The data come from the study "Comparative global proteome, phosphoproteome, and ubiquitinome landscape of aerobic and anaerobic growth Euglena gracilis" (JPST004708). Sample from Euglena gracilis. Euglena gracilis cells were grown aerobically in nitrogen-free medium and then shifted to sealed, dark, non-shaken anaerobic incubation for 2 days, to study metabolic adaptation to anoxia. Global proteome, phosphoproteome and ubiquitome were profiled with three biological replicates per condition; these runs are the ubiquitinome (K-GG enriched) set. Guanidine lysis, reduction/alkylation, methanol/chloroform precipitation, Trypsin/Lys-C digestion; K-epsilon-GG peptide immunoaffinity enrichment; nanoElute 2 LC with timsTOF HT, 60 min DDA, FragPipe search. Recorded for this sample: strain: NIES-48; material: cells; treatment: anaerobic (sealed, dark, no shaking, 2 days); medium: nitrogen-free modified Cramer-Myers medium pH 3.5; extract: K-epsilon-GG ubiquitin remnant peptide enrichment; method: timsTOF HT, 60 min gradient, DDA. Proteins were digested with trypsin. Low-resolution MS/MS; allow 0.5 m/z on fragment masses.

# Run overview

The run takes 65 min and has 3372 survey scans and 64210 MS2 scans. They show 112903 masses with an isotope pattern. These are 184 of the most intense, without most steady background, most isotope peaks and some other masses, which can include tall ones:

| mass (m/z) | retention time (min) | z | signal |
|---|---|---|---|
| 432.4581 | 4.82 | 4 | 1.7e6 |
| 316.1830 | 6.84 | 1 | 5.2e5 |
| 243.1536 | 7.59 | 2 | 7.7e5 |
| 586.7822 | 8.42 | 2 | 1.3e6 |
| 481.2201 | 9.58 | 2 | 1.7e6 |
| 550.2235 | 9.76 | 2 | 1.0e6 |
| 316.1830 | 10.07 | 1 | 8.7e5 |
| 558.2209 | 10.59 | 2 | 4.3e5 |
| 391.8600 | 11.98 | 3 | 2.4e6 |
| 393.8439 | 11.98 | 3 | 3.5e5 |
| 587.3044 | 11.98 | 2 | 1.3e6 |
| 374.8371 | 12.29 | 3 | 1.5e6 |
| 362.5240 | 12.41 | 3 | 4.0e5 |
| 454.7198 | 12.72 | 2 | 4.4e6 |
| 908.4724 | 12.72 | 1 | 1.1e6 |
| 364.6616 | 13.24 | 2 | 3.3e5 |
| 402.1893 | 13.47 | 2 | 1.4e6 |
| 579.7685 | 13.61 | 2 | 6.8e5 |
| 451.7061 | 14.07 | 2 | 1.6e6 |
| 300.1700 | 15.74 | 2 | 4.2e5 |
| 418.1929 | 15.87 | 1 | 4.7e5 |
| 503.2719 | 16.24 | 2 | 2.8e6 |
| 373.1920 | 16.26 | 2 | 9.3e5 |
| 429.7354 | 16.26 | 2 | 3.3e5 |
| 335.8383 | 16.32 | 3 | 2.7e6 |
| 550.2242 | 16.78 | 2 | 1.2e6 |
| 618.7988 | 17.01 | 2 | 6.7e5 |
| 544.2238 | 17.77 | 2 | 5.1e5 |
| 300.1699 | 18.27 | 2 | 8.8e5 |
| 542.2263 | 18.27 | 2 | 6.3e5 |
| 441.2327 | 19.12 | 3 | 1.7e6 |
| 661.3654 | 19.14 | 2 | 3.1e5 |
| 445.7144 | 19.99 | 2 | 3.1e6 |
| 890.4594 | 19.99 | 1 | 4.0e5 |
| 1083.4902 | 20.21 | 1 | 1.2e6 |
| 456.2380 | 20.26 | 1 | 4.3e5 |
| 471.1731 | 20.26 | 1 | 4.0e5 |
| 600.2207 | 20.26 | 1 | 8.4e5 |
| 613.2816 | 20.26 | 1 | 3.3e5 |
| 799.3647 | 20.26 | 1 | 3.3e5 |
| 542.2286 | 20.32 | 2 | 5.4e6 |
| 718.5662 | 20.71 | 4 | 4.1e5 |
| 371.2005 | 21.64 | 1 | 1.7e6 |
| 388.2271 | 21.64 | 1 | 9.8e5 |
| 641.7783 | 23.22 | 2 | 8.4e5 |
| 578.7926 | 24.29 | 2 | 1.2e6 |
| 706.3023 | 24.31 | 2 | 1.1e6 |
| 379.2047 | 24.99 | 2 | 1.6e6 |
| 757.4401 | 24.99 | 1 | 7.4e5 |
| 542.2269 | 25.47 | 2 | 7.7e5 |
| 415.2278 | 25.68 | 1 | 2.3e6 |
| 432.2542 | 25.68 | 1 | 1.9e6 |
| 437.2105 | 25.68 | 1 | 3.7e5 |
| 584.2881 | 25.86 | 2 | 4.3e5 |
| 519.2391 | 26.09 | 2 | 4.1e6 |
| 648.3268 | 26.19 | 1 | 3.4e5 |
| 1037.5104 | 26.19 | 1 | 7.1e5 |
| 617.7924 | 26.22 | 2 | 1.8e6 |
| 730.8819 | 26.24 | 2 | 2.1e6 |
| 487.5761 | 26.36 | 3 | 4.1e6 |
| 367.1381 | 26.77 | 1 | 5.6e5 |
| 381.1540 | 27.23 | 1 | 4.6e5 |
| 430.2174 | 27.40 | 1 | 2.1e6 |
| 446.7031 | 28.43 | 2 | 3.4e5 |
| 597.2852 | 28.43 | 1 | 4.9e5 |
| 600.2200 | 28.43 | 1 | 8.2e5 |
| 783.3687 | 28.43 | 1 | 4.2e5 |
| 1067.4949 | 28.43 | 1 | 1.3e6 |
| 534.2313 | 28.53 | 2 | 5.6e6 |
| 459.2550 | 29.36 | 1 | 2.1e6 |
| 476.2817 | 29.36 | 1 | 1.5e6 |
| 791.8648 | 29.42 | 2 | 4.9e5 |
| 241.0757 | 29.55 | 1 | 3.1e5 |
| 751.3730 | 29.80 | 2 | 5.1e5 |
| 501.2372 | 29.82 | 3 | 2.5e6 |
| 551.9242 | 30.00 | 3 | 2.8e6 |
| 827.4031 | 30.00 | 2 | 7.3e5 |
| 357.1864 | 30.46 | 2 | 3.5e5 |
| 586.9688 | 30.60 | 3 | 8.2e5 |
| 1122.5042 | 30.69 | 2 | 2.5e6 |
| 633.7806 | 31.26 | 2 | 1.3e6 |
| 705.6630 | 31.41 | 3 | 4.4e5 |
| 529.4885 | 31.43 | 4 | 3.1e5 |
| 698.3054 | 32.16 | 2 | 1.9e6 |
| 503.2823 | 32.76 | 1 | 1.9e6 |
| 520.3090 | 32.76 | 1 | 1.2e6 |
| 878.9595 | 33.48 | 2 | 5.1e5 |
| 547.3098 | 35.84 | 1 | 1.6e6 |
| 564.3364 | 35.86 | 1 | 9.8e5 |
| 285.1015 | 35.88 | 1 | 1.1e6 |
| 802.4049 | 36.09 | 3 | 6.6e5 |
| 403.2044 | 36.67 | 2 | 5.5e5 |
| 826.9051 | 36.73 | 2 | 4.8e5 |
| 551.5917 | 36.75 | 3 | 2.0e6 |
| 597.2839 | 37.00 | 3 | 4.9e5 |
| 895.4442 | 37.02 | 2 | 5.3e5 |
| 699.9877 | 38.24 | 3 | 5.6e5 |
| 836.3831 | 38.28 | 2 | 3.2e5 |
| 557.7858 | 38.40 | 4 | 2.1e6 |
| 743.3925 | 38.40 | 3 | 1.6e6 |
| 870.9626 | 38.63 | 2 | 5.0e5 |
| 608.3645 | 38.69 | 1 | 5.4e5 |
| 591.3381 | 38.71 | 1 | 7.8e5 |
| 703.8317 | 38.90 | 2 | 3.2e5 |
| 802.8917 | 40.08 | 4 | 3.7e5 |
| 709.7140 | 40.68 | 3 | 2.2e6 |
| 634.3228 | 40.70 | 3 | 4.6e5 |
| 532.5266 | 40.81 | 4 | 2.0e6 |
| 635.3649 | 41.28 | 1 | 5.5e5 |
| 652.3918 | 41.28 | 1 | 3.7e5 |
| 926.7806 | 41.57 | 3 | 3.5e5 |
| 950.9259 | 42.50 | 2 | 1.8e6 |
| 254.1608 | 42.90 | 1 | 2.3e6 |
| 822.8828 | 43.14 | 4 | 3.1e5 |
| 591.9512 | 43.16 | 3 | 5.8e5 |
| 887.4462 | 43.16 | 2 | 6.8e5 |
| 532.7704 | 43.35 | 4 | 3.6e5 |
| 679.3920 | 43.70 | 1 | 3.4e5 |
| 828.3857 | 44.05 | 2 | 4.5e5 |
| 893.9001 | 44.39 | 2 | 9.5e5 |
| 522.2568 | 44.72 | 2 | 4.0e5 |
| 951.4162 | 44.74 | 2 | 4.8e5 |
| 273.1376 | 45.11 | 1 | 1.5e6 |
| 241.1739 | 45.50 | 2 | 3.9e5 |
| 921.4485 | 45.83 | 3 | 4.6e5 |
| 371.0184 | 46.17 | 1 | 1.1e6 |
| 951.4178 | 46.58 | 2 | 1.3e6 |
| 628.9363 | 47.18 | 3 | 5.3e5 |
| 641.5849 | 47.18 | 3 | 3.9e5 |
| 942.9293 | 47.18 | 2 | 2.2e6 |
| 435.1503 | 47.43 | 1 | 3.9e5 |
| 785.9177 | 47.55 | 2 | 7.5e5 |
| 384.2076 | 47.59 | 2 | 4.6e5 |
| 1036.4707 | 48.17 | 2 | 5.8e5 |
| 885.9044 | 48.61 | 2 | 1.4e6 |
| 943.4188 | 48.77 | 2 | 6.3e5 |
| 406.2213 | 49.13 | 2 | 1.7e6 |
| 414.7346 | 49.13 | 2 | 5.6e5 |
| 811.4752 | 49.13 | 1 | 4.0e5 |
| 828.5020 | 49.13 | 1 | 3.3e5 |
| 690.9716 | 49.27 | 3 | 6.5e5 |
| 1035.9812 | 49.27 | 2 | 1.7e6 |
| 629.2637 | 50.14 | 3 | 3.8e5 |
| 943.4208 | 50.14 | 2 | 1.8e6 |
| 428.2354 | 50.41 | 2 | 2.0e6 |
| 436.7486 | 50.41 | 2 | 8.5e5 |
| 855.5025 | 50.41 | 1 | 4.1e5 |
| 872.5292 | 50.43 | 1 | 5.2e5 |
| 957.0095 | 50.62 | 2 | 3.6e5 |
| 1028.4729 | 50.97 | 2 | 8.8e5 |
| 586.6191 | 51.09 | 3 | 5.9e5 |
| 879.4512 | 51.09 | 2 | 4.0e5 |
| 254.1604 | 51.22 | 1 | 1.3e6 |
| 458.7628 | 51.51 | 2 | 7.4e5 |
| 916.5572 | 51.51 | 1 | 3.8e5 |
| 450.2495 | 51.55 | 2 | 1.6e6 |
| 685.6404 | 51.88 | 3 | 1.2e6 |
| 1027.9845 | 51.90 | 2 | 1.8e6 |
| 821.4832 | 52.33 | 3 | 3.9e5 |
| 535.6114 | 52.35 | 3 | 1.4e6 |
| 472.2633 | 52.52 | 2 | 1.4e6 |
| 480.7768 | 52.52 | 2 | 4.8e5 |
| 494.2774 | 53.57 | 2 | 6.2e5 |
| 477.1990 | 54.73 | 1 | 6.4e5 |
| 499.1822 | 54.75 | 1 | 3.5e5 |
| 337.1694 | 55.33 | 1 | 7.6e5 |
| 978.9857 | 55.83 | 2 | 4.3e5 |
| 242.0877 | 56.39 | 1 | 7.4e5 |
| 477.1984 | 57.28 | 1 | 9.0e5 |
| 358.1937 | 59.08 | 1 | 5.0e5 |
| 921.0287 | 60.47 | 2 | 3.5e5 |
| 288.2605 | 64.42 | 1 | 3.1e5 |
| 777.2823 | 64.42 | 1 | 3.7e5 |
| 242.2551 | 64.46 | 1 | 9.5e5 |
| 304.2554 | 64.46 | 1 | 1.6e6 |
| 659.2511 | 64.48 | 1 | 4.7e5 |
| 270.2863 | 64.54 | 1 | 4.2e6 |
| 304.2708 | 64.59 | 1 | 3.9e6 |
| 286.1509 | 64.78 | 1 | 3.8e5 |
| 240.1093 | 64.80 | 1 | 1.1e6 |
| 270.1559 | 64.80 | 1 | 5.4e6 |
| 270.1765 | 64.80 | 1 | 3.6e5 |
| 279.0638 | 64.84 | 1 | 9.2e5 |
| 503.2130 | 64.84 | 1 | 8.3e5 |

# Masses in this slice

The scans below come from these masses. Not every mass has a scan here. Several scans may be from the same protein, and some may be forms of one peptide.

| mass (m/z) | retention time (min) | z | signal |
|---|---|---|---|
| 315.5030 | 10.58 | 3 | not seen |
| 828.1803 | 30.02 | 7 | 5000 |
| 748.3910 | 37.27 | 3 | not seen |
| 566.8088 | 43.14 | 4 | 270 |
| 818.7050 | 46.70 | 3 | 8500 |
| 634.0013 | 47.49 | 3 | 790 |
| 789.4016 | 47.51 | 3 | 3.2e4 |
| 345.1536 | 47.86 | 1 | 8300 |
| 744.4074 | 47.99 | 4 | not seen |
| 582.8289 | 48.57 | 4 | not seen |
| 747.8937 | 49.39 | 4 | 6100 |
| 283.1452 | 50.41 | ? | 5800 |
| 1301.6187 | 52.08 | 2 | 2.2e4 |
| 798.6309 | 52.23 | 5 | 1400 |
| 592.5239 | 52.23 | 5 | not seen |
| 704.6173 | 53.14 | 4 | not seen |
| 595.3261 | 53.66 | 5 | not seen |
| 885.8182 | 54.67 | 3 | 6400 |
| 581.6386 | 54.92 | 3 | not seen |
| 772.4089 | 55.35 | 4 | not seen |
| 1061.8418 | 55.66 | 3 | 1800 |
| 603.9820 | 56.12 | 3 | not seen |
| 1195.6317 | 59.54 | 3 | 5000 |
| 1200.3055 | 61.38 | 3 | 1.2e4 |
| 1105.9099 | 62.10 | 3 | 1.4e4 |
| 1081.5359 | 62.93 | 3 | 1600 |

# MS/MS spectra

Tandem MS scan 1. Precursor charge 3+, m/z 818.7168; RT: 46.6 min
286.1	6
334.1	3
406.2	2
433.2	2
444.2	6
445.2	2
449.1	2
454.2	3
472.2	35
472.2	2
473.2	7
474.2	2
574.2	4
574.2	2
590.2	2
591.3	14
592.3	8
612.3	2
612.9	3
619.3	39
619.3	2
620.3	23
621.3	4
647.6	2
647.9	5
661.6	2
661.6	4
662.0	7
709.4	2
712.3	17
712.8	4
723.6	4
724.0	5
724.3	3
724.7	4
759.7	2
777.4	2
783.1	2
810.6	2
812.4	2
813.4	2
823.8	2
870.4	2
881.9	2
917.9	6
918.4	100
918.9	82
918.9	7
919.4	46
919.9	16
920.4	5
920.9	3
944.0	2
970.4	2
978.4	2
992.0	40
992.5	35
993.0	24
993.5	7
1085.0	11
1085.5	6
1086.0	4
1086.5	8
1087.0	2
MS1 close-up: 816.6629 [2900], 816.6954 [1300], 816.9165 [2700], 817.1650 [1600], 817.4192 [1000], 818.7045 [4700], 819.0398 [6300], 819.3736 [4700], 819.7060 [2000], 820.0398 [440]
Putative peptide: DGLWFPDAEPPAHLTGEYPADR (highly likely, 90%)
Peak annotations:
286.1 b3
454.2 b4-H2O
472.2 b4
591.3 a5
619.3 b5
712.3 y13++
812.4 y15++
918.4 y17++
992.0 y18++
1085.0 y19++

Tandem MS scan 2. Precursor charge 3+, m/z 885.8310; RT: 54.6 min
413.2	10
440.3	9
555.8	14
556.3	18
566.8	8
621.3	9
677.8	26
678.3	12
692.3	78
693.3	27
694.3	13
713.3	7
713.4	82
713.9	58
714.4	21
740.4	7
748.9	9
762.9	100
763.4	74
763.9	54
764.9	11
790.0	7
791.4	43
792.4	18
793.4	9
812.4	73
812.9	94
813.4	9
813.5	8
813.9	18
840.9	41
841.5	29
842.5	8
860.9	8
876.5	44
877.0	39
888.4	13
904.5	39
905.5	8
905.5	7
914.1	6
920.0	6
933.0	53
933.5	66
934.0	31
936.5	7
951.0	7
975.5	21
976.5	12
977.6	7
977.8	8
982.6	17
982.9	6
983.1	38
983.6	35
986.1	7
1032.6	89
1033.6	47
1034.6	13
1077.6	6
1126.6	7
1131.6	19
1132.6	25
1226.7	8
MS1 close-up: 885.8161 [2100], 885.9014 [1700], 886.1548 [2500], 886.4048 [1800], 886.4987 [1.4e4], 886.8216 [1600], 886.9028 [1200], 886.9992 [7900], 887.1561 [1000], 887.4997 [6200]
Putative peptide: IAEVYHGRLAMLAVVGALVPDYLGK (almost certain, 99%)
Peak annotations:
413.2 b4
556.3 b10++
621.3 b11++
677.8 b12++
692.3 y6
693.3 y6 isotope
713.9 b13++
762.9 b14++
791.4 y7
792.4 y7 isotope
812.9 b15++
840.9 b16++
876.5 b17++
904.5 y8
905.5 y8 isotope
933.5 b18++
975.5 y9
976.5 y9 isotope
983.1 b19++
1032.6 y10
1033.6 y10 isotope
1131.6 y11
1226.7 b23++

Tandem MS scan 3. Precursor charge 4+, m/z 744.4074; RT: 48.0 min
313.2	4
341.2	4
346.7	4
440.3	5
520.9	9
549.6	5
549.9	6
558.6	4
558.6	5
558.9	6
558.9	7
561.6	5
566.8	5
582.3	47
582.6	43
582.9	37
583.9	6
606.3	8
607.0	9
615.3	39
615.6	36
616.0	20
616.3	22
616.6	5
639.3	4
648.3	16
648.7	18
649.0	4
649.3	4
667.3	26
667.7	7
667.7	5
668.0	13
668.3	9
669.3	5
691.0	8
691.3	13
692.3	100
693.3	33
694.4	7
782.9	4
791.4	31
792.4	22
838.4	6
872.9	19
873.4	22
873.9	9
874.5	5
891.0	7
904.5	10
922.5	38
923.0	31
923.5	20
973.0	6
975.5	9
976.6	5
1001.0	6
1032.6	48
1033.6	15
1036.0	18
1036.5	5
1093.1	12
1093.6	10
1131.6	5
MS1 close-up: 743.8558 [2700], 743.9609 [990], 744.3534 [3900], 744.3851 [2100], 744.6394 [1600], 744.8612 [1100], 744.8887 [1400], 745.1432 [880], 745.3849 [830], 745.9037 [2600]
Compared with scan 2, this peptide measures about 319.13 Da heavier. Shared peaks include that scan's y6, y7, y8, y9, y10 and y11. Shifted by that mass, divided by the ion's charge: that scan's b13++ to 872.9 (b15++ here), b14++ to 922.5 (b16++ here), b17++ to 1036.0 (b19++ here), b18++ to 1093.1 (b20++ here).
Putative peptide: M(+15.99)RIAEVYHGRLAM(+15.99)LAVVGALVPDYLGK (highly likely, 90%)
Peak annotations:
346.7 y6++
440.3 b7++
582.3 b15+++
615.3 b10++ or b16+++
648.7 b17+++
691.3 b19+++
692.3 y6
693.3 y6 isotope
791.4 y7
872.9 b15++
904.5 y8
922.5 b16++
975.5 y9
976.6 y9 isotope
1032.6 y10
1033.6 y10 isotope
1036.0 b19++
1093.1 b20++
1131.6 y11

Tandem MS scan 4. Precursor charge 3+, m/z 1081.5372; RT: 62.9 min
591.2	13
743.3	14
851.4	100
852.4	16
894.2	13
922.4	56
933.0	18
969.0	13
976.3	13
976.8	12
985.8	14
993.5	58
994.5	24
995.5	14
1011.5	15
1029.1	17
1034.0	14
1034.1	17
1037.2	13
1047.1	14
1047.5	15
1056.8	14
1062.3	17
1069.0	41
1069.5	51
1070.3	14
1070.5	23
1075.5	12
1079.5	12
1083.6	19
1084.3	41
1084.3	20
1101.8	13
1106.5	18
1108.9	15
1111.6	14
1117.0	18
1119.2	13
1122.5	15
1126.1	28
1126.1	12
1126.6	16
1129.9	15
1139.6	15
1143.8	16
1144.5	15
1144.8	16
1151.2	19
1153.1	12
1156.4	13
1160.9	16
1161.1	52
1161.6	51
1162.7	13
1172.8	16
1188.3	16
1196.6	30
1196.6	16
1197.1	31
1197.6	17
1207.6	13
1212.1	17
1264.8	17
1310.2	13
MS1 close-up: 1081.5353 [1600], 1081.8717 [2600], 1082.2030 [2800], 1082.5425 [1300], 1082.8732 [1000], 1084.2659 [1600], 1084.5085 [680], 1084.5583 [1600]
Putative peptide: GAWFEAGDSVDGLKLGFIAMAIAAPTEYWR (highly likely, 90%)
Peak annotations:
591.2 b5
851.4 y6
852.4 y6 isotope
922.4 y7
993.5 y8
994.5 y8 isotope
1069.5 b21++
1106.5 y9
1161.1 b23++
1197.1 b24++

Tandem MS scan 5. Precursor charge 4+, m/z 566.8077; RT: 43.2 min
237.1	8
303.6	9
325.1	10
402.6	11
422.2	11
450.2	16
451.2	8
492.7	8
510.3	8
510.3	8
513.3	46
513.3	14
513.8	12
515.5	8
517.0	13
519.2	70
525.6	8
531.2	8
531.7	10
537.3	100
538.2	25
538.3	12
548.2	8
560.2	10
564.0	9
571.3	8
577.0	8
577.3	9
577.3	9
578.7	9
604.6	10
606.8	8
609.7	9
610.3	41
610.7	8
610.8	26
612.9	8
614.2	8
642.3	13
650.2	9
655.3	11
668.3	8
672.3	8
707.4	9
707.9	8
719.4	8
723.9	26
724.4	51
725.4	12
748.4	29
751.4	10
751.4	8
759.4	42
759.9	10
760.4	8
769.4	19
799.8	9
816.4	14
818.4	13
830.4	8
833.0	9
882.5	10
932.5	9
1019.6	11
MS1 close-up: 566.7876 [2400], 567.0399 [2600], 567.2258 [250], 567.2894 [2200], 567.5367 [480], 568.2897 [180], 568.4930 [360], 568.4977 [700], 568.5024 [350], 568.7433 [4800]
Putative peptide: HVVGGSPLANLAEHLQQPLQR (almost certain, 99%)
Peak annotations:
237.1 b2
422.2 a5
450.2 b5
510.3 y8++
513.3 y4
519.2 b6-H2O
537.3 b6
538.2 b6 isotope
577.0 y15+++
610.3 y10++
719.4 a8
724.4 y12++
748.4 b15++
751.4 y6-H2O
759.4 y13++
769.4 y6
816.4 y14++
818.4 b9
882.5 y7
932.5 b10
1019.6 y8

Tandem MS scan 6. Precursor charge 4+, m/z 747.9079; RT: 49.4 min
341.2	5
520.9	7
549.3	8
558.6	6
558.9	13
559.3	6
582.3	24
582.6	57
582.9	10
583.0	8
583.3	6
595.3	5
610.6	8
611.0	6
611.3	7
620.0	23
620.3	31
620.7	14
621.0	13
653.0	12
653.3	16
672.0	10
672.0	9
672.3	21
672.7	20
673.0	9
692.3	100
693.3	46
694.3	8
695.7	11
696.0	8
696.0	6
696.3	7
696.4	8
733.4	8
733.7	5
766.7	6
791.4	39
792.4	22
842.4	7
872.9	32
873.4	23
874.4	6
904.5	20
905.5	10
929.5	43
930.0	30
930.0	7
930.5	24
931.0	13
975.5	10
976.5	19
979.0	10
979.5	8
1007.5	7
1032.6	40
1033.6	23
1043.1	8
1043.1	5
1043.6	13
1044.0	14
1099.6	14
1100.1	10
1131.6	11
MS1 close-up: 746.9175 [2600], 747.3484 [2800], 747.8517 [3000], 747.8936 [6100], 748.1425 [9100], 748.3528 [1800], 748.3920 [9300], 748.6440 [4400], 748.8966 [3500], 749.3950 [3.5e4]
Putative peptide: M(+15.99)RIAEVYHGRLAM(+15.99)LAIVGALVPDYLGK (highly likely, 90%)
Peak annotations:
558.9 b14+++
582.6 b15+++
595.3 y5
620.3 b16+++
653.3 b17+++
672.0 b11++ or b18+++
692.3 y6
693.3 y6 isotope
696.0 b19+++
791.4 y7
792.4 y7 isotope
872.9 b15++
904.5 y8
905.5 y8 isotope
930.0 b16++
975.5 y9
979.0 b17++
1007.5 b18++
1032.6 y10
1033.6 y10 isotope
1043.6 b19++
1099.6 b20++
1131.6 y11

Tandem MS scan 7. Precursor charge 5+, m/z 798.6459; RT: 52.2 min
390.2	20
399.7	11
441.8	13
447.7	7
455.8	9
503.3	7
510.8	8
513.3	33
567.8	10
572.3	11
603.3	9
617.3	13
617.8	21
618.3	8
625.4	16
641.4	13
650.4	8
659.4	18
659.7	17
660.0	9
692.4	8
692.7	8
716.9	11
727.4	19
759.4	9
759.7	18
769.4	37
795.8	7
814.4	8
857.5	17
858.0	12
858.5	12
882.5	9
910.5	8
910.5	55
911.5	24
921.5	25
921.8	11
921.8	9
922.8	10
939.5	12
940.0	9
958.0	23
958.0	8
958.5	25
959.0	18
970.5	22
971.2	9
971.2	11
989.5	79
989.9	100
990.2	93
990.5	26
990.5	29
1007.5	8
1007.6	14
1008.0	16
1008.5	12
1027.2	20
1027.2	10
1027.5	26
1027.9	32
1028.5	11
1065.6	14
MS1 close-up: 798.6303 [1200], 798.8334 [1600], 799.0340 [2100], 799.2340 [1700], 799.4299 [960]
Putative peptide: NGRLALTALLGFEVQRHVVGGSPLANLADHLQQPLQR (almost certain, 99%)
Peak annotations:
455.8 b9++
513.3 y4
625.4 b6
641.4 y5
692.7 b19+++
769.4 y6
882.5 y7
910.5 b9
911.5 b9 isotope
958.0 y18++
989.9 y27+++
1007.6 y19++

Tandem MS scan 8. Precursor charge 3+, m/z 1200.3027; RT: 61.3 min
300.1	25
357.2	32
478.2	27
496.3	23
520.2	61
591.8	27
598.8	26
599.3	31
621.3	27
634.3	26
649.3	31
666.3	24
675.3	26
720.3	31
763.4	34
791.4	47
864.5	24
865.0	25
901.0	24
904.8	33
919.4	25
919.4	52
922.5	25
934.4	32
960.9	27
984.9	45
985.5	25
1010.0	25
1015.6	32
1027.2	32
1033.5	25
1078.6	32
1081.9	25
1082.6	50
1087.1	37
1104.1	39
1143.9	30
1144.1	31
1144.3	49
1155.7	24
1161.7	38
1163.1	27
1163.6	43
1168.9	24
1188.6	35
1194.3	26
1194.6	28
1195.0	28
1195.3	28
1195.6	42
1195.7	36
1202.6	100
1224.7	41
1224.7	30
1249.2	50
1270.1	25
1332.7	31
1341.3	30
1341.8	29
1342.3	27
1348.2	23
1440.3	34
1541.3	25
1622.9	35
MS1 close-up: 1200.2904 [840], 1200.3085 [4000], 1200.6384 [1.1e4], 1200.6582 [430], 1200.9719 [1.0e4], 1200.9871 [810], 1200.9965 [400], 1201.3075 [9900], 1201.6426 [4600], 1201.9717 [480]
Putative peptide: GIWYEAAQNAGIGLKEVAIFTAAYGVFEVARGVK (highly likely, 90%)
Peak annotations:
357.2 b3
520.2 b4
621.3 a5
649.3 b5
666.3 b13++
720.3 b6
791.4 b7
865.0 y16++
901.0 b17++
919.4 b8
960.9 y28+++
1027.2 y30+++
1033.5 b9
1081.9 y31+++
1163.6 y22++
1194.6 precursor-H2O+++
1224.7 y11
1270.1 b24++
1348.2 b26++
1440.3 y28++

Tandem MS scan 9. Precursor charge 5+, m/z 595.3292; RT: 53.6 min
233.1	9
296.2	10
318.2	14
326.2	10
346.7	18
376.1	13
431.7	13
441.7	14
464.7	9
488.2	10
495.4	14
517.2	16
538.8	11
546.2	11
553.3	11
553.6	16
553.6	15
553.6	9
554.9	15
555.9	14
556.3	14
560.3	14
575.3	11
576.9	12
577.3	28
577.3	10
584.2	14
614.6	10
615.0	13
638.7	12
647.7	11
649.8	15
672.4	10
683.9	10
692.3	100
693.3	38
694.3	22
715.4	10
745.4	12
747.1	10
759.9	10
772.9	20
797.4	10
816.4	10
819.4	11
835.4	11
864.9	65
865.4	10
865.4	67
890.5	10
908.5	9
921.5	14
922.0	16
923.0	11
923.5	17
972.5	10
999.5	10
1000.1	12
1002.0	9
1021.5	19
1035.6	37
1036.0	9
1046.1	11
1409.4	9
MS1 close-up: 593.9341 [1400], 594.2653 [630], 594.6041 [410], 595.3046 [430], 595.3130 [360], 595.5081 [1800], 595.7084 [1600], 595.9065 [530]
Against scan 6, this peptide measures about 15.99 Da lighter. The peaks in common include that scan's y6. Shifted by that mass, divided by the ion's charge: that scan's b14+++ to 553.6, b16++ to 922.0, b19++ to 1035.6.
Putative peptide: M(+15.99)RIAEVYHGRLAMLAIVGALVPDYLGK (about even, 55%); or MRIAEVYHGRLAM(+15.99)LAIVGALVPDYLGK (about even, 45%)
Peak annotations (best match):
346.7 y6++
488.2 b4
553.6 b14+++
577.3 y5-H2O or b15+++
692.3 y6
693.3 y6 isotope
715.4 y14++
772.9 b13++
816.4 y16++
865.4 b15++
922.0 b16++
999.5 b18++ or b8-NH3
1035.6 b19++

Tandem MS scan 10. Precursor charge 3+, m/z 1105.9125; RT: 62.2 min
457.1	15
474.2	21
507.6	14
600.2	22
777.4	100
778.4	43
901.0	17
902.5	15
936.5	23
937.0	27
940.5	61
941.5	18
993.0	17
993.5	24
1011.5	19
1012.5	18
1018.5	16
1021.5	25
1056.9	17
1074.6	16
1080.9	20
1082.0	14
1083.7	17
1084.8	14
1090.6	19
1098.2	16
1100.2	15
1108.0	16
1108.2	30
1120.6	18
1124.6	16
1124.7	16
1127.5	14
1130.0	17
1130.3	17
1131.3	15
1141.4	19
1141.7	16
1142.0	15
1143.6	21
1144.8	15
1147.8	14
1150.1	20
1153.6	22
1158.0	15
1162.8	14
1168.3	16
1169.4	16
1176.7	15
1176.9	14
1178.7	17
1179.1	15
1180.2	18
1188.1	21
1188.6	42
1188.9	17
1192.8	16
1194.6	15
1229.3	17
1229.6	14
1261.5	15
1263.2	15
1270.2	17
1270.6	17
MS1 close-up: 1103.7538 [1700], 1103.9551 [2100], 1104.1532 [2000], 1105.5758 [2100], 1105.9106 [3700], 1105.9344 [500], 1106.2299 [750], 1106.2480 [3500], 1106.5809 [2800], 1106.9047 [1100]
Putative peptide: unknown

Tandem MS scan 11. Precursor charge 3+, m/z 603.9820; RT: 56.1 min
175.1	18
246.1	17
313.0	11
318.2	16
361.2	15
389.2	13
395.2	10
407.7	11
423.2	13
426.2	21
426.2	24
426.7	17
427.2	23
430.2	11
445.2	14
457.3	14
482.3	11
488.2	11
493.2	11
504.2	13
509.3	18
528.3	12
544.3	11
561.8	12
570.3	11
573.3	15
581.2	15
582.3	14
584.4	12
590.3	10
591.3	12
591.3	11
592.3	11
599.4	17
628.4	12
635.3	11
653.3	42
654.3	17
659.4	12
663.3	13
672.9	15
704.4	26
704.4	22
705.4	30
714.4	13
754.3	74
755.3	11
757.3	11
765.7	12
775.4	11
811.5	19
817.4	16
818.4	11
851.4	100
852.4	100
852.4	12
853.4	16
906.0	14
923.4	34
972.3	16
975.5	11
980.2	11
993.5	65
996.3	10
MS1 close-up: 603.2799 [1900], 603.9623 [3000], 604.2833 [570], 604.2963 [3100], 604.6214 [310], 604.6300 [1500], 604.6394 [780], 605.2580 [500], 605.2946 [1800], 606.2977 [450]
Putative peptide: LGFIAMAIAAPTEYWR (almost certain, 99%)
Peak annotations:
175.1 y1
318.2 b3
361.2 y2
426.2 y6++
653.3 y4
654.3 y4 isotope
704.4 b7
754.3 y5
755.3 y5 isotope
817.4 b8
851.4 y6
993.5 y8

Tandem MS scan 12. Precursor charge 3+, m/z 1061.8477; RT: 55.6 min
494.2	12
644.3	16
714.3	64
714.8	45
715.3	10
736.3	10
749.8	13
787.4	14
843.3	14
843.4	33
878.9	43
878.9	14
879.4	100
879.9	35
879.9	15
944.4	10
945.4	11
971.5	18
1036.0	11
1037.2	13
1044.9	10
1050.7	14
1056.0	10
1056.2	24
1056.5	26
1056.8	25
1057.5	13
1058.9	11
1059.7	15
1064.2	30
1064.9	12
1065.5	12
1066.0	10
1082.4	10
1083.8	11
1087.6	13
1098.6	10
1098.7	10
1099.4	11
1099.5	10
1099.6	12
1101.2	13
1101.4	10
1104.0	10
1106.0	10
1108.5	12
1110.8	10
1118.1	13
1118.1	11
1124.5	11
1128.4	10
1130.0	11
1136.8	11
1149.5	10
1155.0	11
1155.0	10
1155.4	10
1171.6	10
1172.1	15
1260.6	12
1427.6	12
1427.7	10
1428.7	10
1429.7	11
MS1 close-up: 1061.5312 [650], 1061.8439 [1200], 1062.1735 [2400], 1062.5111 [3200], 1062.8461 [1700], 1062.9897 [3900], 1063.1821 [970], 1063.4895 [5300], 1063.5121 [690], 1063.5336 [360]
Putative peptide: TQSEDRPLWFPNTLAPSWLTGEYFGDR (highly likely, 90%)
Peak annotations:
494.2 y4
714.3 y12++
736.3 b12++
749.8 y13++
843.4 y7
879.4 b15++
944.4 y8
1036.0 y18++
1056.2 precursor-H2O+++
1064.2 b18++
1260.6 b10
1427.6 y12

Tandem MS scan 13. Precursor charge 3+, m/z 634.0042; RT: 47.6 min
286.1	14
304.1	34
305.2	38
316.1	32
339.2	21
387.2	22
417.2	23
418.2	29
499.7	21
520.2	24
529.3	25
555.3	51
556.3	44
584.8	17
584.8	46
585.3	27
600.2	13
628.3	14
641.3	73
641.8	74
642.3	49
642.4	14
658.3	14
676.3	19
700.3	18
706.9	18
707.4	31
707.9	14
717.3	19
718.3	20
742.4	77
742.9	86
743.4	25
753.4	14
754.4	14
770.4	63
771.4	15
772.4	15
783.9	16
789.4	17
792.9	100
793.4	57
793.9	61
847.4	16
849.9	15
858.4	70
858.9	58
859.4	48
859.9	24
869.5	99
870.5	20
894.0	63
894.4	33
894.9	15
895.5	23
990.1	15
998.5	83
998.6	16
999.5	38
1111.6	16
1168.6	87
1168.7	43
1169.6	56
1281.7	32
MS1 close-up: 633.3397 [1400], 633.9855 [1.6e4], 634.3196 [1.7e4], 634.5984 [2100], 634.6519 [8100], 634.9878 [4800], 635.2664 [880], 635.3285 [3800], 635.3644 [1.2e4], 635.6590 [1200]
Putative peptide: LAMTAMLGLEVQSHITGK (about even, 50%); or LAMTAMLGLEVQSHLTGK (about even, 50%)
Peak annotations (best match):
305.2 y3
316.1 b3
417.2 b4
418.2 y4
499.7 y9++
529.3 y15+++
555.3 y5
584.8 y11++
628.3 precursor-H2O+++
641.8 y12++
642.3 y6
707.4 y13++
742.9 y14++
753.4 y7-NH3
770.4 y7
783.9 y15-H2O++
789.4 b8
792.9 y15++
858.4 y16++
869.5 y8
870.5 y8 isotope
894.0 y17++
998.5 y9
1111.6 y10
1168.6 y11
1281.7 y12

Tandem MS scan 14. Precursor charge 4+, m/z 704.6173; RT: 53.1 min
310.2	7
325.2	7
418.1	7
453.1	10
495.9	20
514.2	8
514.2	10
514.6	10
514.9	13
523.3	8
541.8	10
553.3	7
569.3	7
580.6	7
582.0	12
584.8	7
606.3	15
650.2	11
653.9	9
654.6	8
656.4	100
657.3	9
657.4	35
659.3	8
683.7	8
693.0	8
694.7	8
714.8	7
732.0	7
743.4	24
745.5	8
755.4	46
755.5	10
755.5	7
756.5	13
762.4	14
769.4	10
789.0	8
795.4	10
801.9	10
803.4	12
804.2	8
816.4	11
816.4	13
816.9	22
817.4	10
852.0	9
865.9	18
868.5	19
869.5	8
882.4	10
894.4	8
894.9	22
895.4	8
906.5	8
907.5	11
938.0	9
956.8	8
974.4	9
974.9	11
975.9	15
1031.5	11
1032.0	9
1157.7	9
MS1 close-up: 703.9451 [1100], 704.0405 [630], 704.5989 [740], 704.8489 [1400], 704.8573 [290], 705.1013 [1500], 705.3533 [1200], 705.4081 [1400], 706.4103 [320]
Putative peptide: VAEVFHGRLAMLC(+57.02)M(+15.99)VGC(+57.02)IVPELLGK (highly likely, 95%)
Peak annotations:
495.9 b13+++
514.9 y9++
606.3 b11++
650.2 b17+++
653.9 b12-H2O++
656.4 y6
657.3 y6 isotope
693.0 y18+++
743.4 b13++
755.4 y7
803.4 y14++
816.9 b14++
865.9 b15++
868.5 y8 or y15++
894.4 b16++
906.5 y24+++
974.9 b17++
1031.5 b18++

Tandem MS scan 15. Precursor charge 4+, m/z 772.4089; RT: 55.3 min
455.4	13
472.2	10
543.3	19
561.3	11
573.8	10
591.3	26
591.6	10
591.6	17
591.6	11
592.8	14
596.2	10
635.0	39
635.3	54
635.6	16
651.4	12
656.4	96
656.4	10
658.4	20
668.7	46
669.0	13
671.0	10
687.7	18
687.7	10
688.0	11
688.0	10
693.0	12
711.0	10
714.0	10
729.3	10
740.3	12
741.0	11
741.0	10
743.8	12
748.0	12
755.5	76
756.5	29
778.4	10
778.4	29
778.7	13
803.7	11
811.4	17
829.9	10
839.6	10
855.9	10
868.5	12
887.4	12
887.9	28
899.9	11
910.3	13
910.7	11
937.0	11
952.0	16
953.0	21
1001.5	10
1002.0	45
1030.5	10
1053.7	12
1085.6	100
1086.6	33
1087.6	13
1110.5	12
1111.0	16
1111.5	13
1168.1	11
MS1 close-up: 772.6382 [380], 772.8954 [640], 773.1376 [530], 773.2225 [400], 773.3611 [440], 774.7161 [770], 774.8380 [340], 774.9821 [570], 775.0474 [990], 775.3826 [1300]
Against scan 14, this peptide measures about 271.17 Da heavier. Shared peaks include scan 14's y6 and y7. Shifted by that mass, divided by the ion's charge: scan 14's b14++ to 952.0 (b16++ here), b15++ to 1002.0 (b17++ here).
Putative peptide: MRVAEVFHGRLAMLC(+57.02)MVGC(+57.02)IVPELLGK (highly likely, 90%)
Peak annotations:
635.3 b16+++
656.4 y6
658.4 y12++ or a6
755.5 y7
756.5 y7 isotope
868.5 y8
952.0 b16++
1002.0 b17++
1085.6 y10
1086.6 y10 isotope

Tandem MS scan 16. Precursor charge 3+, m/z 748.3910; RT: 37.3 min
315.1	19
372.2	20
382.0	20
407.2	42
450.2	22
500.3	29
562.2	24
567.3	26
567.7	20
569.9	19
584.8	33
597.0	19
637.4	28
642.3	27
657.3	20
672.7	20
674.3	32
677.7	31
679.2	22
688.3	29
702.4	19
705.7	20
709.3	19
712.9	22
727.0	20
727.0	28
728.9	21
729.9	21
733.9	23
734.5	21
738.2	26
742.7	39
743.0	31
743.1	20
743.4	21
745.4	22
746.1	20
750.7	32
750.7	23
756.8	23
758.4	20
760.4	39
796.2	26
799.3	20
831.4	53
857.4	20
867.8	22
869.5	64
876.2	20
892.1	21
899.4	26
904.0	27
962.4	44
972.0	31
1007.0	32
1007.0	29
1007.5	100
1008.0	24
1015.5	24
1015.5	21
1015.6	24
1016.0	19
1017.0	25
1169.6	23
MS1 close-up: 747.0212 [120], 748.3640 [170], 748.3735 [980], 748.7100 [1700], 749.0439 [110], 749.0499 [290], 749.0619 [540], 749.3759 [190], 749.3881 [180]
Putative peptide: NGRLAM(+15.99)TAMLGLEVQSHITGK (about even, 45%); or NGRLAM(+15.99)TAMLGLEVQSHLTGK (about even, 45%)
Peak annotations (best match):
567.3 b11++
584.8 y11++
642.3 y6
688.3 b13++
743.4 b7-NH3
760.4 b7
831.4 b8
869.5 y8
962.4 b9

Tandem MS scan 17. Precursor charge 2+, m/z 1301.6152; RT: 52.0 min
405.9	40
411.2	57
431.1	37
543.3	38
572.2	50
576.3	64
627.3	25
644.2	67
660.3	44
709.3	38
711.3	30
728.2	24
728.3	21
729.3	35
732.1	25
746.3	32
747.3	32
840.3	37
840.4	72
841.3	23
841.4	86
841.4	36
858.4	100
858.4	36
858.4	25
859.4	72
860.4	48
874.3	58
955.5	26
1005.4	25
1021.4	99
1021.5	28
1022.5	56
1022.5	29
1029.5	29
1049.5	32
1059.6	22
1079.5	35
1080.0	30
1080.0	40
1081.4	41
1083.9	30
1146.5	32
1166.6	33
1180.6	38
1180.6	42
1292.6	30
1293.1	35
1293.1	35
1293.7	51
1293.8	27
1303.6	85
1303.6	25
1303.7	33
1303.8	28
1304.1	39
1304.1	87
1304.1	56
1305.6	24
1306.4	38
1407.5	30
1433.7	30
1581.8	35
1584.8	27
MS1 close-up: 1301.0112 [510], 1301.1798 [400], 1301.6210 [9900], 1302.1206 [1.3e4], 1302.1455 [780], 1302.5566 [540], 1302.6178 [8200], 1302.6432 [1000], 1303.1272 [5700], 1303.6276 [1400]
Putative peptide: ENSDPTTIYPGFDPLNLTTDYTK (almost certain, 99%)
Peak annotations:
411.2 y3
543.3 b5
627.3 y5
644.2 b6
711.3 y6-NH3
728.3 y6
840.4 b8-H2O
841.4 y7
858.4 b8
955.5 y8
1021.4 b9
1079.5 y19++
1292.6 precursor-H2O++
1305.6 b12-NH3
1581.8 y14

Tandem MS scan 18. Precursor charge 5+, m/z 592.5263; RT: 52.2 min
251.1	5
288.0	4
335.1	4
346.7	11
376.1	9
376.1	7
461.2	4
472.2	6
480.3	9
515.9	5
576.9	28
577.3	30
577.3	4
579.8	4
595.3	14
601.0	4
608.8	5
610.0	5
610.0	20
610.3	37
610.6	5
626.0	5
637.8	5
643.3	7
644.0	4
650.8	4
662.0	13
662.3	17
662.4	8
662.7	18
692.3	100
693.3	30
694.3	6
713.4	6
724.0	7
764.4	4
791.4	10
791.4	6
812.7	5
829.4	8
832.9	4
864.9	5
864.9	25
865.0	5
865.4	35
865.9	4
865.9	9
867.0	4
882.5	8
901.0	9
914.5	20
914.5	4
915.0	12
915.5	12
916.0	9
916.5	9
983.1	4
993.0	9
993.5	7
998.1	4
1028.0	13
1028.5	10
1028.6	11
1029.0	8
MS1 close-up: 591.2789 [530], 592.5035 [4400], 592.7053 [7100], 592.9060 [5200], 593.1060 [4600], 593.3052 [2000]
Compared with scan 3, the neutral mass is about 16.01 Da lighter. Recurring here: scan 3's y6, y6++ and y7. Moved by the same mass, divided by the ion's charge: scan 3's b16++ to 914.5, b19++ to 1028.0.
Putative peptide: MRIAEVYHGRLAM(+15.99)LAVVGALVPDYLGK (highly likely, 85%); or M(+15.99)RIAEVYHGRLAMLAVVGALVPDYLGK (less likely, 10%)
Peak annotations (best match):
288.0 b2
346.7 y6++
472.2 b4
480.3 y4
577.3 y5-H2O or b15+++
595.3 y5
610.3 b16+++
662.3 b18+++
692.3 y6
693.3 y6 isotope
791.4 y7
829.4 b14++
865.4 b15++
914.5 b16++
993.0 b18++
1028.0 b19++

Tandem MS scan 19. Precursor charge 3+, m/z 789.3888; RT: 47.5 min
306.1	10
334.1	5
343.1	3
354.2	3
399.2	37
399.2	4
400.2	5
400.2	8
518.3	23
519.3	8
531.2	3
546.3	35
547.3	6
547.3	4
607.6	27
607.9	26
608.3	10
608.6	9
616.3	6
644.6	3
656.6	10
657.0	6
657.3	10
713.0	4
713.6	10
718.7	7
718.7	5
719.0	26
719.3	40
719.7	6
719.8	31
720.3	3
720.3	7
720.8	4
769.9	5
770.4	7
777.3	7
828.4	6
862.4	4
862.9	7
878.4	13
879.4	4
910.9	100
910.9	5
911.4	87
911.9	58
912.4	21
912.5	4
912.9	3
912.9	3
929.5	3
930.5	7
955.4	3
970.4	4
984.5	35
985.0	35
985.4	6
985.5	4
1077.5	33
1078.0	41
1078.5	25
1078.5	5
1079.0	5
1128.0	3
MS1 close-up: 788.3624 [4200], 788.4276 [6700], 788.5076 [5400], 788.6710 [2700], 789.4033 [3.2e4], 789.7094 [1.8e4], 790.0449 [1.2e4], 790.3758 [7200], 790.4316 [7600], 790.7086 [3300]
Putative peptide: LVWFPNATPPDHLTGEFPGDR (highly likely, 90%)
Peak annotations:
399.2 b3
518.3 a4
546.3 b4
547.3 b4 isotope
607.6 y17+++
656.6 y18+++
719.3 y13++
769.9 y14++
777.3 y7
828.4 b7
862.4 y16++
878.4 y8
879.4 y8 isotope
910.9 y17++
929.5 b8
984.5 y18++
1078.0 y19++

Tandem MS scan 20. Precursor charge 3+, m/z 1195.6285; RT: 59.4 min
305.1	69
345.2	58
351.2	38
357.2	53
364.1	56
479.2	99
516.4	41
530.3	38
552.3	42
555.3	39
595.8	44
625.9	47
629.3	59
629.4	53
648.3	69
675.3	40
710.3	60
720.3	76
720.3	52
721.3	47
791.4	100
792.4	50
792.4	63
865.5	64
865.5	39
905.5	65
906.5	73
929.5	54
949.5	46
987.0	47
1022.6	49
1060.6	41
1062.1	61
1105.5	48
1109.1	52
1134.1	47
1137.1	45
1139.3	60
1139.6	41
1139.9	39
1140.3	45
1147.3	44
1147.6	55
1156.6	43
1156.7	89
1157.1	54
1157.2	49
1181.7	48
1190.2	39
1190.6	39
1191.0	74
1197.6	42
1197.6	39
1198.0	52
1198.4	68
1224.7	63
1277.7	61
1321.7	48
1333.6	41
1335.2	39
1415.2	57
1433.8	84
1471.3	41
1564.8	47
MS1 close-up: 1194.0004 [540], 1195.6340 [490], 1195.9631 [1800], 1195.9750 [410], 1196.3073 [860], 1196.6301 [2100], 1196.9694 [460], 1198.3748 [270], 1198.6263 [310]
Putative peptide: GIWYEAAQNAGIGVKEVAIFTAAYGVFEVARGVK (highly likely, 90%)
Peak annotations:
357.2 b3
530.3 y5
629.3 y6
720.3 b6
791.4 b7
792.4 b7 isotope
905.5 y8
929.5 b18++
949.5 y18++
1139.3 y32+++
1156.6 y22++
1224.7 y11
1333.6 y26++

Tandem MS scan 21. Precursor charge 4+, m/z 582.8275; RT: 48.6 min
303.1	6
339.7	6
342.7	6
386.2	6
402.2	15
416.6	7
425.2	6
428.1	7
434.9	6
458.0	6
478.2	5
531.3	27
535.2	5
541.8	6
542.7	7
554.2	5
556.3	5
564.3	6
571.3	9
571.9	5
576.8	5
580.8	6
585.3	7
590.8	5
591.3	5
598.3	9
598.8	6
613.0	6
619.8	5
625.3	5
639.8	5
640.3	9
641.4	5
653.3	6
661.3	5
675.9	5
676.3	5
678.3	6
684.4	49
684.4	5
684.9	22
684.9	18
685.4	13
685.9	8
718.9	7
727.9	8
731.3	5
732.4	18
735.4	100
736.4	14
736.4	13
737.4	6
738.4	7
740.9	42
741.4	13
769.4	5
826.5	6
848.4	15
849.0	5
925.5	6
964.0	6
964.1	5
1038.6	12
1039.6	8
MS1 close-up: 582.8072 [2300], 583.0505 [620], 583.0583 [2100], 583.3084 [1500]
Putative peptide: EAEIKNGRLALTALLGFEVQR (almost certain, 99%)
Peak annotations:
303.1 y2
402.2 y3
531.3 y4
541.8 b10++
554.2 b5-NH3
571.3 b5
598.3 b11++
640.3 b12-NH3++ or b12-H2O++
678.3 y5
684.4 b13++
732.4 b14-NH3++ or b14-H2O++
735.4 y6
736.4 y6 isotope
740.9 b14++
848.4 y7
964.0 b18++

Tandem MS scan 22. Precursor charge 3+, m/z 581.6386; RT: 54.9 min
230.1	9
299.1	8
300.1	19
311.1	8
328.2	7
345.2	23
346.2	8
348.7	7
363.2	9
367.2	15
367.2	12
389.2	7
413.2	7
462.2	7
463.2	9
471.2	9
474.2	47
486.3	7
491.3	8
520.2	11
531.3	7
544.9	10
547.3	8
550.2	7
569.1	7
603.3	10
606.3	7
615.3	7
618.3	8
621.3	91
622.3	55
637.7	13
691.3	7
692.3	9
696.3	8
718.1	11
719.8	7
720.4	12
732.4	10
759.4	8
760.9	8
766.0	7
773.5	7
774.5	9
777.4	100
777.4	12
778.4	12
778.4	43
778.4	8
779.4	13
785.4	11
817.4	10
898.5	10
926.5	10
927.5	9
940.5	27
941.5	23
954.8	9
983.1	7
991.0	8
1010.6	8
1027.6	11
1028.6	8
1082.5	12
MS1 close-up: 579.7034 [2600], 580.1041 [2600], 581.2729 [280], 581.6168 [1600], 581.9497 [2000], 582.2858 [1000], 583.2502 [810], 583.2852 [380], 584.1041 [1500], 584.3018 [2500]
Putative peptide: EVAIFTAAYGVFEVAR (almost certain, 99%)
Peak annotations:
300.1 b3
311.1 y5++
328.2 y3-NH3
345.2 y3
389.2 y7++
413.2 b4
471.2 y8++
474.2 y4
603.3 y5-H2O
621.3 y5
720.4 y6
732.4 b7
759.4 y7-H2O
777.4 y7
940.5 y8
1082.5 y10

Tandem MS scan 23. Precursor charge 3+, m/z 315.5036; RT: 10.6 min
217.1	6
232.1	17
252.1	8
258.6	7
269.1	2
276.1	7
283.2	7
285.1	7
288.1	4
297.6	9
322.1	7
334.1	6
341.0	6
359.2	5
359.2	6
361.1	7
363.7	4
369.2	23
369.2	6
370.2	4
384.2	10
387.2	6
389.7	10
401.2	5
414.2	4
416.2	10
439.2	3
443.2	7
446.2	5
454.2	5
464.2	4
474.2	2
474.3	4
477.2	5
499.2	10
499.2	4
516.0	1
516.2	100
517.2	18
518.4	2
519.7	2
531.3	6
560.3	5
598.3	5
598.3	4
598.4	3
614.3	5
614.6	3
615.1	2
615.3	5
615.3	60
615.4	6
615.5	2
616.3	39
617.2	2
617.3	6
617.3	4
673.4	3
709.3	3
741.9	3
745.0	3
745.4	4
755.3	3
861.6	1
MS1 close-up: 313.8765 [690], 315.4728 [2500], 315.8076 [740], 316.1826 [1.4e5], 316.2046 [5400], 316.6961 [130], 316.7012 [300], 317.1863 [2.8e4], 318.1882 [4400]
Putative peptide: ISEVFHGR (highly likely, 95%)
Peak annotations:
232.1 y2
258.6 y4++
369.2 y3
416.2 y7++
499.2 y4-NH3
516.2 y4
517.2 y4 isotope
615.3 y5

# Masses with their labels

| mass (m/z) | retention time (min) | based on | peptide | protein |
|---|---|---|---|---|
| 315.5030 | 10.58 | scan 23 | ISEVFHGR | Chloroplast light-harvesting complex I protein Lhca1 (A4QPI5) |
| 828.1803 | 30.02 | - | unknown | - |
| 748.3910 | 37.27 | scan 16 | NGRLAM(+15.99)TAMLGLEVQSHITGK (I or L uncertain) | Chloroplast light-harvesting complex I protein Lhca1 (A4QPI5) |
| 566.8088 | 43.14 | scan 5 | HVVGGSPLANLAEHLQQPLQR | a variant or close relative of Chloroplast light-harvesting complex I protein Lhca1 (A4QPI5) |
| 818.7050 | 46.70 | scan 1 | DGLWFPDAEPPAHLTGEYPADR | Chloroplast light-harvesting complex I protein Lhca1 (A4QPI5) (or a close relative) |
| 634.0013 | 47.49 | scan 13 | LAMTAMLGLEVQSHITGK (I or L uncertain) | Chloroplast light-harvesting complex I protein Lhca1 (A4QPI5) |
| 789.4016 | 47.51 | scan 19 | LVWFPNATPPDHLTGEFPGDR | Chloroplast light-harvesting complex I protein Lhca1 (A4QPI5) |
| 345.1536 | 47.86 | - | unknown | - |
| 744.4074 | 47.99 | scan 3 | M(+15.99)RIAEVYHGRLAM(+15.99)LAVVGALVPDYLGK | a variant or close relative of Chloroplast light-harvesting complex I protein Lhca1 (A4QPI5) |
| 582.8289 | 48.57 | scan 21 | EAEIKNGRLALTALLGFEVQR | Chloroplast light-harvesting complex I protein Lhca1 (A4QPI5) |
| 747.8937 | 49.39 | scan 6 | M(+15.99)RIAEVYHGRLAM(+15.99)LAIVGALVPDYLGK | Chloroplast light-harvesting complex I protein Lhca1 (A4QPI5) |
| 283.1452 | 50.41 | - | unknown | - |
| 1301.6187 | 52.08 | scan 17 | ENSDPTTIYPGFDPLNLTTDYTK | Chloroplast light-harvesting complex I protein Lhca1 (A4QPI5) |
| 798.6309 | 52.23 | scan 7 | NGRLALTALLGFEVQRHVVGGSPLANLADHLQQPLQR | a variant or close relative of Chloroplast light-harvesting complex I protein Lhca1 (A4QPI5) |
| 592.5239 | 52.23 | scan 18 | MRIAEVYHGRLAM(+15.99)LAVVGALVPDYLGK (site uncertain) | a variant or close relative of Chloroplast light-harvesting complex I protein Lhca1 (A4QPI5) |
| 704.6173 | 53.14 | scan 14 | VAEVFHGRLAMLC(+57.02)M(+15.99)VGC(+57.02)IVPELLGK | Chloroplast light-harvesting complex I protein Lhca1 (A4QPI5) |
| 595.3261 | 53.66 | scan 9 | M(+15.99)RIAEVYHGRLAMLAIVGALVPDYLGK (site uncertain) | Chloroplast light-harvesting complex I protein Lhca1 (A4QPI5) |
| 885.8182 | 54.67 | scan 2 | IAEVYHGRLAMLAVVGALVPDYLGK | a variant or close relative of Chloroplast light-harvesting complex I protein Lhca1 (A4QPI5) |
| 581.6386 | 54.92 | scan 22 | EVAIFTAAYGVFEVAR | Chloroplast light-harvesting complex I protein Lhca1 (A4QPI5) |
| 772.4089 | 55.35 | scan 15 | MRVAEVFHGRLAMLC(+57.02)MVGC(+57.02)IVPELLGK | Chloroplast light-harvesting complex I protein Lhca1 (A4QPI5) |
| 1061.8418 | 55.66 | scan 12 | TQSEDRPLWFPNTLAPSWLTGEYFGDR | a variant or close relative of Chloroplast light-harvesting complex I protein Lhca1 (A4QPI5) |
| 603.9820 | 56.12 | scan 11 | LGFIAMAIAAPTEYWR | a variant or close relative of Chloroplast light-harvesting complex I protein Lhca1 (A4QPI5) |
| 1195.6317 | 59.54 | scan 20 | GIWYEAAQNAGIGVKEVAIFTAAYGVFEVARGVK | a variant or close relative of Chloroplast light-harvesting complex I protein Lhca1 (A4QPI5) |
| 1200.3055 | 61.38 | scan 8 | GIWYEAAQNAGIGLKEVAIFTAAYGVFEVARGVK | Chloroplast light-harvesting complex I protein Lhca1 (A4QPI5) |
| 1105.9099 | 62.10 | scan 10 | unknown | - |
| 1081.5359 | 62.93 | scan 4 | GAWFEAGDSVDGLKLGFIAMAIAAPTEYWR | a variant or close relative of Chloroplast light-harvesting complex I protein Lhca1 (A4QPI5) |

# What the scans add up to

- Scans 1, 2, 3, 4, 5, 6, 7, 8, 9, 11, 12, 13, 14, 15, 16, 17, 18, 19, 20, 21, 22 and 23: 20 peptides of Chloroplast light-harvesting complex I protein Lhca1 (A4QPI5, Euglena gracilis) or of its close relatives.